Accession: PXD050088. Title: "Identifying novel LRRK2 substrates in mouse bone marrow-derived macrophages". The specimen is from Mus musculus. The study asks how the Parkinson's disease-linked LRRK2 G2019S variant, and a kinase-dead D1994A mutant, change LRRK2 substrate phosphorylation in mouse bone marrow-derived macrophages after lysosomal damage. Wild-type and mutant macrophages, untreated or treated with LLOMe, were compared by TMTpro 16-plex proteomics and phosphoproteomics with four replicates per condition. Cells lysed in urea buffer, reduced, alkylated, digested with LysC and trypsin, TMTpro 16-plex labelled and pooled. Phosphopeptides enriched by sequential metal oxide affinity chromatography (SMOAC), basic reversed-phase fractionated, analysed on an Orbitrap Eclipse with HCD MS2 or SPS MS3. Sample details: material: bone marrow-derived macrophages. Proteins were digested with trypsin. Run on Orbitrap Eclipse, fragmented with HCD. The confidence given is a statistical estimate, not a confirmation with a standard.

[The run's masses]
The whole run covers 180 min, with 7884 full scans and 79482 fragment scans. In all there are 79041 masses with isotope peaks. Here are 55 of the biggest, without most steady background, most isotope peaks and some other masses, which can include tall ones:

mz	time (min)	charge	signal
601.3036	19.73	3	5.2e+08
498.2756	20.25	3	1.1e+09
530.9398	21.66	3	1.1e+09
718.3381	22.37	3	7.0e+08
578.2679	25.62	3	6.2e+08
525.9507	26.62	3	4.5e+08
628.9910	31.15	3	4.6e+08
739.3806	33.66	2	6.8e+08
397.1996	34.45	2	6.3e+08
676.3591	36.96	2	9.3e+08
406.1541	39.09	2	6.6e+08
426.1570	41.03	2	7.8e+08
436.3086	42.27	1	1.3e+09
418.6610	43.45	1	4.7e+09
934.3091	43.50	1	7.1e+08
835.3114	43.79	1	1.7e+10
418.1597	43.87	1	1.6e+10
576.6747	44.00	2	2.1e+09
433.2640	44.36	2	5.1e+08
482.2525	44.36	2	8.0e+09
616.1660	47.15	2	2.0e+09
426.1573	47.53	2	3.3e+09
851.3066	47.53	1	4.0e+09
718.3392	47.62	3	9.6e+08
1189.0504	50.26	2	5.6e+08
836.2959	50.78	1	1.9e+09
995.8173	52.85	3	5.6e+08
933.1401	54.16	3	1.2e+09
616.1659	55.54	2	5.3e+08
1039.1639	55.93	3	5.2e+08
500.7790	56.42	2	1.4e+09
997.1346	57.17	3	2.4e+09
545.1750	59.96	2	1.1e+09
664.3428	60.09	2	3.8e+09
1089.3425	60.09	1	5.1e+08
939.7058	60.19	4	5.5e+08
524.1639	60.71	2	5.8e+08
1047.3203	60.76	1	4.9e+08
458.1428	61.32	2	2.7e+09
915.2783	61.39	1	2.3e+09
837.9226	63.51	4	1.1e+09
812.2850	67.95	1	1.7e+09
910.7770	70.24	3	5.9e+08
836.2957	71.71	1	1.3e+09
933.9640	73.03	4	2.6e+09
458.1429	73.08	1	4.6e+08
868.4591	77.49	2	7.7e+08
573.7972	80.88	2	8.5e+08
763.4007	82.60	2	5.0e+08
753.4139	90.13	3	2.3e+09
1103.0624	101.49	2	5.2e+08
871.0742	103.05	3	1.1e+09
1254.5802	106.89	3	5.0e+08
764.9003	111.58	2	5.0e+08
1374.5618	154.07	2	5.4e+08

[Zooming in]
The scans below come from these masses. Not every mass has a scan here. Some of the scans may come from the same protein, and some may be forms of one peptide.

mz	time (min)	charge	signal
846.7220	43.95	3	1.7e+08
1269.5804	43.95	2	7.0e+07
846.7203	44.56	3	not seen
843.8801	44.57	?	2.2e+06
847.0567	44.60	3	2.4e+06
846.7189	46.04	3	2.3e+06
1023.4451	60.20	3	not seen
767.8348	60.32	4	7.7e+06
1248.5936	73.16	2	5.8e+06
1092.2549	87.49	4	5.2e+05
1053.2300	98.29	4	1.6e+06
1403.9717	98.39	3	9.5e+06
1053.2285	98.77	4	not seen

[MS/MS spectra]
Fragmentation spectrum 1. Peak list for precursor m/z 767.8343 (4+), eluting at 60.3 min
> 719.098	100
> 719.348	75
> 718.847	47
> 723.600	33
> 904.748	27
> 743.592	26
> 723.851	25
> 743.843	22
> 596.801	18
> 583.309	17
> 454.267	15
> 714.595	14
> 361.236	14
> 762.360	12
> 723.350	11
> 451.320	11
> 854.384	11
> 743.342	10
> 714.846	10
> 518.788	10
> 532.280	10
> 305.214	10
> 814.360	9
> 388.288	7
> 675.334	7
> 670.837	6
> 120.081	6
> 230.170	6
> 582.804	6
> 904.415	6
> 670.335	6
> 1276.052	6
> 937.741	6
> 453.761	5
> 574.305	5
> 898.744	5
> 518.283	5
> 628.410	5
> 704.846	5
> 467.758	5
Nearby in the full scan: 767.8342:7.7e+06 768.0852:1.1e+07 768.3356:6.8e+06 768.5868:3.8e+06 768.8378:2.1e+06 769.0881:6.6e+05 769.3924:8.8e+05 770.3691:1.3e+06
Matched peaks: 451.320 = y1 | 361.236 = y4(2+) | 454.267 = y6(2+) | 518.788 = y7(2+) | 583.309 = y8(2+) | 467.758 = b5(2+) | 532.280 = b6(2+) | 596.801 = b7(2+) | 670.335 = b8(2+) | 574.305 = y8-18(2+) | 675.334 = y10-98(2+) | 628.410 = b3-17 | 704.846 = b9-98(2+) | 762.360 = b10-98(2+) | 743.342 = parent-98(4+) | 120.081 = immonium F | 305.214 = whole tag | 670.837 = b8(2+)+i | 743.592 = parent-98(4+)+i | 743.843 = parent-98(4+)+2i
What it could be:
* (tmtpro)-RIAC(cam)EEEFS(ph)DS(ph)DEEGEGGRK(tmtpro), almost certain

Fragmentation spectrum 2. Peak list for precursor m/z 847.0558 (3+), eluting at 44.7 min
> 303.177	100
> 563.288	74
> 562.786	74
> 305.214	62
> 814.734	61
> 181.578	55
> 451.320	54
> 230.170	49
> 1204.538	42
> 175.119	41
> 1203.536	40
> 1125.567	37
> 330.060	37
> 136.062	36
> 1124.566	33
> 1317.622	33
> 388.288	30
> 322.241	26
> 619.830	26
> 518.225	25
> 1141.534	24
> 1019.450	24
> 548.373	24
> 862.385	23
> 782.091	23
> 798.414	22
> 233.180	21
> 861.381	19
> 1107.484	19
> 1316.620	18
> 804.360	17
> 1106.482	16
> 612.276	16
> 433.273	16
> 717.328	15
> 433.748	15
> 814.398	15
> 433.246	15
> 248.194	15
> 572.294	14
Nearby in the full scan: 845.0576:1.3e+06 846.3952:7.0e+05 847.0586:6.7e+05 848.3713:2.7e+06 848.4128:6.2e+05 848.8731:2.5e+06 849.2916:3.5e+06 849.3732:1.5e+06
Matched peaks: 175.119 = y1 | 303.177 = y3 | 717.328 = y9 | 804.360 = y10 | 861.381 = y11 | 1019.450 = y13 | 1106.482 = y14 | 1203.536 = y15 | 1316.620 = y16 | 433.246 = b5-98(2+) | 1124.566 = b8-98 | 1204.538 = b8-18 | 562.786 = b8-98(2+) | 1317.622 = b9-18 | 305.214 = whole tag | 433.748 = b5-98(2+)+i | 563.288 = b8-98(2+)+i | 862.385 = y11+i | 1107.484 = y14+i | 1125.567 = b8-98+i
What it could be:
* (tmtpro)-TRAYS(ph)GSDLPSGTGSGGGGADGAR as its M+1 isotope, more likely than not
* (tmtpro)-T(ph)RAYSGSDLPSGTGSGGGGADGAR as its M+1 isotope, less likely
Same sequence; the site is what is uncertain.

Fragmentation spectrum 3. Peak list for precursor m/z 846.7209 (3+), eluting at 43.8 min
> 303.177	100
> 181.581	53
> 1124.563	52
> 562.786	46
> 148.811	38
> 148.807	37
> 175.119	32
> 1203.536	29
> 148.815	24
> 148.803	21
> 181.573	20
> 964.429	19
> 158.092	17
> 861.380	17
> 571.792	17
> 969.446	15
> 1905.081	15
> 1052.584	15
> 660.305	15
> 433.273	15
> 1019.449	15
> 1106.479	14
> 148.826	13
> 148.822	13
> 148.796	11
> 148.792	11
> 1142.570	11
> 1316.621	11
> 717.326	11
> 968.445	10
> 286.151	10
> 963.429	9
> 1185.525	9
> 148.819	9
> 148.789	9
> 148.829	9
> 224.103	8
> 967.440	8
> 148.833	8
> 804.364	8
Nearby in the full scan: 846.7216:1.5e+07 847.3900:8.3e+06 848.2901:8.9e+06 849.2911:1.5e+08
Matched peaks: 175.119 = y1 | 303.177 = y3 | 660.305 = y8 | 717.326 = y9 | 804.364 = y10 | 861.380 = y11 | 1019.449 = y13 | 1106.479 = y14 | 1203.536 = y15 | 1316.621 = y16 | 968.445 = b17(2+) | 158.092 = y1-17 | 286.151 = y3-17 | 1185.525 = y15-18 | 1124.563 = b8-98 | 562.786 = b8-98(2+)
What it could be:
* (tmtpro)-TRAYS(ph)GSDLPSGTGSGGGGADGAR, about even
* (tmtpro)-TRAYSGS(ph)DLPSGTGSGGGGADGAR, less likely
* (tmtpro)-T(ph)RAYSGSDLPSGTGSGGGGADGAR, less likely
Same sequence; the site is what is uncertain.

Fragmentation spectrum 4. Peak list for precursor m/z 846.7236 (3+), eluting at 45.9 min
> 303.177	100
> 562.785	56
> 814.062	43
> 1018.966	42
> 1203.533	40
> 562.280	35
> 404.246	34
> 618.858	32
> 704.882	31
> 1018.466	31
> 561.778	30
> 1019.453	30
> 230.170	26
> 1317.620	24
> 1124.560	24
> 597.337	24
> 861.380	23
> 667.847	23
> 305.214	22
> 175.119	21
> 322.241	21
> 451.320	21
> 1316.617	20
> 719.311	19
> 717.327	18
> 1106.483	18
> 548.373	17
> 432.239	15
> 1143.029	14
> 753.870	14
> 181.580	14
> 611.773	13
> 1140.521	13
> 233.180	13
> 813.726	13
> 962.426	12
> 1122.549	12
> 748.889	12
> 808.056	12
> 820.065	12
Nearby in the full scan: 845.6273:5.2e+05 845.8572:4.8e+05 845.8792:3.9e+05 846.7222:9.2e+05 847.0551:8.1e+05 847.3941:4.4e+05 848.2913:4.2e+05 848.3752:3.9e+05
Matched peaks: 175.119 = y1 | 303.177 = y3 | 717.327 = y9 | 861.380 = y11 | 962.426 = y12 | 1019.453 = y13 | 1106.483 = y14 | 1203.533 = y15 | 1316.617 = y16 | 611.773 = b8(2+) | 1124.560 = b8-98 | 562.785 = b8-98(2+) | 1317.620 = b9-18 | 814.062 = parent-98(3+) | 305.214 = whole tag
What it could be:
* (tmtpro)-TRAYS(ph)GSDLPSGTGSGGGGADGAR, about even
* (tmtpro)-TRAYSGS(ph)DLPSGTGSGGGGADGAR, less likely
* (tmtpro)-T(ph)RAYSGSDLPSGTGSGGGGADGAR, less likely
Same sequence; the site is what is uncertain.

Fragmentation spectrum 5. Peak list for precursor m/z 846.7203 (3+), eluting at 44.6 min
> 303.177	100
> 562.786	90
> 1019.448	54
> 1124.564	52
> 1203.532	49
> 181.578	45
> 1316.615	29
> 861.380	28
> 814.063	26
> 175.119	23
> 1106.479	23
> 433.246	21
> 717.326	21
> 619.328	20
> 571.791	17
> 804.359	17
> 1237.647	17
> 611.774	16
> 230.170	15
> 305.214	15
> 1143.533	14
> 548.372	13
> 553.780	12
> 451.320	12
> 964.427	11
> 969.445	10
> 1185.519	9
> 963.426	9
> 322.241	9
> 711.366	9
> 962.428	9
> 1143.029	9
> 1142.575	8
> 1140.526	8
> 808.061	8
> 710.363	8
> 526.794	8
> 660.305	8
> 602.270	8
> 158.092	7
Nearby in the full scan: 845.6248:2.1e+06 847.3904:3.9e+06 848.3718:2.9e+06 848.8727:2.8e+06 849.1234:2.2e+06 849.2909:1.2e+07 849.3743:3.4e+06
Matched peaks: 175.119 = y1 | 303.177 = y3 | 660.305 = y8 | 717.326 = y9 | 804.359 = y10 | 861.380 = y11 | 962.428 = y12 | 1019.448 = y13 | 1106.479 = y14 | 1203.532 = y15 | 602.270 = y15(2+) | 1316.615 = y16 | 611.774 = b8(2+) | 158.092 = y1-17 | 1185.519 = y15-18 | 433.246 = b5-98(2+) | 1124.564 = b8-98 | 562.786 = b8-98(2+) | 1237.647 = b9-98 | 619.328 = b9-98(2+) | 711.366 = b11-98(2+) | 814.063 = parent-98(3+) | 305.214 = whole tag | 963.426 = y12+i | 964.427 = y12+2i
What it could be:
* (tmtpro)-TRAYS(ph)GSDLPSGTGSGGGGADGAR, more likely than not
* (tmtpro)-T(ph)RAYSGSDLPSGTGSGGGGADGAR, less likely
Same sequence; the site is what is uncertain.

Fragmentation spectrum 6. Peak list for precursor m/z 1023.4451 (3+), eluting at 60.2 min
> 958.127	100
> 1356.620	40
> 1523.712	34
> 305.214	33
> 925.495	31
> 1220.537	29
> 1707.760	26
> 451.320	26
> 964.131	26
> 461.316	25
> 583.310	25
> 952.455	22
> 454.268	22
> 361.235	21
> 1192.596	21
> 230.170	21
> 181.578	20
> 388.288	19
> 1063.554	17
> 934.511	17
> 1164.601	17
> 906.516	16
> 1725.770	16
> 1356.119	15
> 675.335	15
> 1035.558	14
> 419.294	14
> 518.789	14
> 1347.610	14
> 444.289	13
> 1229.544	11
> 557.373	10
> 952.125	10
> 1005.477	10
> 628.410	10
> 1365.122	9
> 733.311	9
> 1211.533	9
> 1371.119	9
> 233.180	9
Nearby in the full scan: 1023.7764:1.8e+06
Same neutral mass as scan 1, at another charge and at about the same time. Recurring here: that scan's y1, y4(2+), y6(2+), y7(2+) and y8(2+).
Matched peaks: 451.320 = y1 | 361.235 = y4(2+) | 454.268 = y6(2+) | 518.789 = y7(2+) | 583.310 = y8(2+) | 461.316 = b1 | 934.511 = b5 | 1063.554 = b6 | 1192.596 = b7 | 675.335 = y10-98(2+) | 557.373 = b2-17 | 628.410 = b3-17 | 1523.712 = b10-98 | 906.516 = a5 | 1035.558 = a6 | 1164.601 = a7 | 305.214 = whole tag
What it could be:
* (tmtpro)-RIAC(cam)EEEFS(ph)DS(ph)DEEGEGGRK(tmtpro), almost certain

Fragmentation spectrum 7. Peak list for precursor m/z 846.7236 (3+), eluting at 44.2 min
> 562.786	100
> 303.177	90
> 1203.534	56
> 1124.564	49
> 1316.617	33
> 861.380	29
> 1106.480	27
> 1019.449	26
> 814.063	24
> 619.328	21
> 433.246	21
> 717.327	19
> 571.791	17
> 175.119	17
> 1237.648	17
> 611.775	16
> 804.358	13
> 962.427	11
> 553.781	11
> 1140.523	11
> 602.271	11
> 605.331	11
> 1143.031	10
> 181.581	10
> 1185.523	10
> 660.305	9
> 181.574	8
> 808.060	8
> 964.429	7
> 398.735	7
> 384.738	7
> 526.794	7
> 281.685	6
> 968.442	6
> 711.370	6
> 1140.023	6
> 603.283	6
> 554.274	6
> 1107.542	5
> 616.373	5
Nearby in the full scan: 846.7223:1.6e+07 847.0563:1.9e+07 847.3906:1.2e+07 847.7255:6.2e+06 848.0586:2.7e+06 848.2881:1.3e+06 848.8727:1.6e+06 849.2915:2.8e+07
Matched peaks: 175.119 = y1 | 303.177 = y3 | 603.283 = y7 | 660.305 = y8 | 717.327 = y9 | 804.358 = y10 | 861.380 = y11 | 962.427 = y12 | 1019.449 = y13 | 1106.480 = y14 | 1203.534 = y15 | 602.271 = y15(2+) | 1316.617 = y16 | 281.685 = b2(2+) | 398.735 = b4(2+) | 611.775 = b8(2+) | 968.442 = b17(2+) | 1185.523 = y15-18 | 616.373 = b3-17 | 433.246 = b5-98(2+) | 1124.564 = b8-98 | 562.786 = b8-98(2+) | 1237.648 = b9-98 | 619.328 = b9-98(2+) | 711.370 = b11-98(2+) | 814.063 = parent-98(3+)
What it could be:
* (tmtpro)-TRAYS(ph)GSDLPSGTGSGGGGADGAR, highly likely

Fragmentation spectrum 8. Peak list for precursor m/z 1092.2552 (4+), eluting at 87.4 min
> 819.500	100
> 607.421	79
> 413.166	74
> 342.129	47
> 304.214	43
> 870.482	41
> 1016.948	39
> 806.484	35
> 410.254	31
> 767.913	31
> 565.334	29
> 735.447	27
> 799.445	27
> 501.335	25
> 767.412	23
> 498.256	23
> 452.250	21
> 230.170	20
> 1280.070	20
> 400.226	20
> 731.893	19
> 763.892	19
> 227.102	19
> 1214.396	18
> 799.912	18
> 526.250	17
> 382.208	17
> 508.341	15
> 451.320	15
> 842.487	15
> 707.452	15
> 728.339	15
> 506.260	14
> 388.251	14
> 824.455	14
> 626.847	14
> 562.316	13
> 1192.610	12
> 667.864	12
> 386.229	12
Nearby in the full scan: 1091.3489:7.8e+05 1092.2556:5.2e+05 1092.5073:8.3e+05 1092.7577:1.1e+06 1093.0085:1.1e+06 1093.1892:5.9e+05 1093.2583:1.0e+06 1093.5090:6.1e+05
Matched peaks: 607.421 = y2 | 304.214 = y2(2+) | 819.500 = y4 | 410.254 = y4(2+) | 1192.610 = y7 | 452.250 = b1 | 565.334 = b2 | 799.445 = b4 | 400.226 = b4(2+) | 870.482 = b5 | 562.316 = b8(2+) | 763.892 = b11(2+) | 1016.948 = y15-98(2+) | 501.335 = b2-64 | 735.447 = b4-64 | 806.484 = b5-64 | 842.487 = a5 | 227.102 = int PE | 342.129 = int PED | 382.208 = int PGVQ | 413.166 = int PEDA | 526.250 = int PEDAI
What it could be:
* (tmtpro)-M(ox)LPHAPGVQM(ox)QAIPEDAIPEES(ph)GDEDEEDPDK(tmtpro)R, highly likely

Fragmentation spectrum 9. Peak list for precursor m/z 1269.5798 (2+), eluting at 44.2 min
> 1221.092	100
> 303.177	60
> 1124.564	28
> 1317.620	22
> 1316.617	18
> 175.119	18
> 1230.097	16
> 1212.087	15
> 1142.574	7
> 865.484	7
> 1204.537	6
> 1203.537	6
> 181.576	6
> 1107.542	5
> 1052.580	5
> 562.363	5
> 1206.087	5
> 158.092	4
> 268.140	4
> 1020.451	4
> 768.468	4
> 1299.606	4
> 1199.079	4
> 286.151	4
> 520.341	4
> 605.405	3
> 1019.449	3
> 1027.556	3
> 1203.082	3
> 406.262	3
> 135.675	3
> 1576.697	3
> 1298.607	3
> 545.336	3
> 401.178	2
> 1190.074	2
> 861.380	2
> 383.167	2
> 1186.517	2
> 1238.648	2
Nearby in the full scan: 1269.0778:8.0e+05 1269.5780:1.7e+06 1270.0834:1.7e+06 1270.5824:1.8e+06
Same neutral mass as scan 7, at another charge and at about the same time. Recurring here: scan 7's y1, y3, y11, y13, y15 and y16.
Matched peaks: 175.119 = y1 | 303.177 = y3 | 861.380 = y11 | 1019.449 = y13 | 1203.537 = y15 | 1316.617 = y16 | 406.262 = b1 | 562.363 = b2 | 158.092 = y1-17 | 286.151 = y3-17 | 401.178 = y4-17 | 1186.517 = y15-17 | 1298.607 = y16-18 | 545.336 = b2-17 | 865.484 = b5-98 | 1124.564 = b8-98 | 1204.537 = b8-18 | 1317.620 = b9-18 | 605.405 = a3 | 1020.451 = y13+i | 1299.606 = y16-18+i
What it could be:
* (tmtpro)-TRAYS(ph)GSDLPSGTGSGGGGADGAR, more likely than not
* (tmtpro)-TRAYSGS(ph)DLPSGTGSGGGGADGAR, less likely
Same sequence; the site is what is uncertain.

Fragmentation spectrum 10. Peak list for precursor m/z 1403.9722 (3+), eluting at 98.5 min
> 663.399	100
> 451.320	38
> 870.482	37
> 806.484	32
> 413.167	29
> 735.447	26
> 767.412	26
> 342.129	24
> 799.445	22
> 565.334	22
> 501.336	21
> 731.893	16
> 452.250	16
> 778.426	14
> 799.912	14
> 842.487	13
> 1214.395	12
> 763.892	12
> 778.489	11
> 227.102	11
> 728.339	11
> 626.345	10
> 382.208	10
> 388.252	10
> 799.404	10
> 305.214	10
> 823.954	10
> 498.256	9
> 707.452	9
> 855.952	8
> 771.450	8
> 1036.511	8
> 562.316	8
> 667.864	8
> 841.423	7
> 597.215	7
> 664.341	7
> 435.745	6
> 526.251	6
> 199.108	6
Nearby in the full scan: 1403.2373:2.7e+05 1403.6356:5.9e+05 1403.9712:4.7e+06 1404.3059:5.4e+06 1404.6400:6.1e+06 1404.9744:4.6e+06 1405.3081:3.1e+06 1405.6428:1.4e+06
Against scan 8, this peptide measures about 156.10 Da lighter. Shared peaks include scan 8's b1, b2, b4, b5, b8(2+) and b11(2+). Shifted by that mass: that scan's y2 to 451.320 (y1 here), y4 to 663.399 (y3 here), y7 to 1036.511 (y6 here).
Matched peaks: 451.320 = y1 | 663.399 = y3 | 778.426 = y4 | 1036.511 = y6 | 452.250 = b1 | 565.334 = b2 | 799.445 = b4 | 870.482 = b5 | 435.745 = b5(2+) | 562.316 = b8(2+) | 626.345 = b9(2+) | 763.892 = b11(2+) | 799.404 = b12(2+) | 855.952 = b13(2+) | 501.336 = b2-64 | 735.447 = b4-64 | 806.484 = b5-64 | 771.450 = a4 | 842.487 = a5 | 199.108 = int PE-28 | 227.102 = int PE | 342.129 = int PED | 382.208 = int PGVQ | 413.167 = int PEDA | 526.251 = int PEDAI | 305.214 = whole tag | 799.912 = b12(2+)+i
What it could be:
* (tmtpro)-M(ox)LPHAPGVQM(ox)QAIPEDAIPEES(ph)GDEDEEDPDK(tmtpro), highly likely

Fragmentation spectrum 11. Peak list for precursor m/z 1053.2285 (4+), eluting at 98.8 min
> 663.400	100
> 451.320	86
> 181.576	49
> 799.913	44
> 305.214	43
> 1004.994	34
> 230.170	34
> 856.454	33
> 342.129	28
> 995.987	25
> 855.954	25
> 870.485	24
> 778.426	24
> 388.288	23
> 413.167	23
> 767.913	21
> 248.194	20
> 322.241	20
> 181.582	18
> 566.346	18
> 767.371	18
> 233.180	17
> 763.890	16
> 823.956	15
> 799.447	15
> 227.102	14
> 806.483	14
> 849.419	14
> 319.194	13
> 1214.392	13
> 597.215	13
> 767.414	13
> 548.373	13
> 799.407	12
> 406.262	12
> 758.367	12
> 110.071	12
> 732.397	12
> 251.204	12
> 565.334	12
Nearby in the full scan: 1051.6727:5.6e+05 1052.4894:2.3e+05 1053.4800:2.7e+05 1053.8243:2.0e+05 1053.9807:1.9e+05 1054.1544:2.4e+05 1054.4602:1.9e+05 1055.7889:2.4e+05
Same neutral mass as scan 10, at another charge and at about the same time. Shared peaks include that scan's b4, b5, b11(2+), b12(2+), b13(2+), y1, y3 and y4.
Matched peaks: 451.320 = y1 | 566.346 = y2 | 663.400 = y3 | 778.426 = y4 | 565.334 = b2 | 799.447 = b4 | 870.485 = b5 | 763.890 = b11(2+) | 799.407 = b12(2+) | 855.954 = b13(2+) | 806.483 = b5-64 | 342.129 = int PED | 413.167 = int PEDA | 110.071 = immonium H | 305.214 = whole tag | 856.454 = b13(2+)+i
What it could be:
* (tmtpro)-M(ox)LPHAPGVQM(ox)QAIPEDAIPEES(ph)GDEDEEDPDK(tmtpro), highly likely

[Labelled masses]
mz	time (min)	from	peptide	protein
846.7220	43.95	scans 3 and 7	(tmtpro)-TRAYS(ph)GSDLPSGTGSGGGGADGAR	Znrf2
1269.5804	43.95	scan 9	(tmtpro)-TRAYS(ph)GSDLPSGTGSGGGGADGAR (site uncertain)	Znrf2
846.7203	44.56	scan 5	(tmtpro)-TRAYS(ph)GSDLPSGTGSGGGGADGAR (site uncertain)	Znrf2
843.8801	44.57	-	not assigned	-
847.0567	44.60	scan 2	(tmtpro)-TRAYS(ph)GSDLPSGTGSGGGGADGAR as its M+1 isotope (site uncertain)	Znrf2
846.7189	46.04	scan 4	(tmtpro)-TRAYS(ph)GSDLPSGTGSGGGGADGAR (site uncertain)	Znrf2
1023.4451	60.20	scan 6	(tmtpro)-RIAC(cam)EEEFS(ph)DS(ph)DEEGEGGRK(tmtpro)	Hdac1
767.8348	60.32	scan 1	(tmtpro)-RIAC(cam)EEEFS(ph)DS(ph)DEEGEGGRK(tmtpro)	Hdac1
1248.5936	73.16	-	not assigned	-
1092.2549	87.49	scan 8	(tmtpro)-M(ox)LPHAPGVQM(ox)QAIPEDAIPEES(ph)GDEDEEDPDK(tmtpro)R	Hdac1
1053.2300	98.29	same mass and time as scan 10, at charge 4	(tmtpro)-M(ox)LPHAPGVQM(ox)QAIPEDAIPEES(ph)GDEDEEDPDK(tmtpro)	Hdac1
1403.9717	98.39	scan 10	(tmtpro)-M(ox)LPHAPGVQM(ox)QAIPEDAIPEES(ph)GDEDEEDPDK(tmtpro)	Hdac1
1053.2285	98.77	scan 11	(tmtpro)-M(ox)LPHAPGVQM(ox)QAIPEDAIPEES(ph)GDEDEEDPDK(tmtpro)	Hdac1

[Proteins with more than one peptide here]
- Scans 1, 6, 8, 10 and 11: 3 peptides of Histone deacetylase 1 (Hdac1, O09106). These scans cover residues 372-404 and 413-432 of its 482 residues.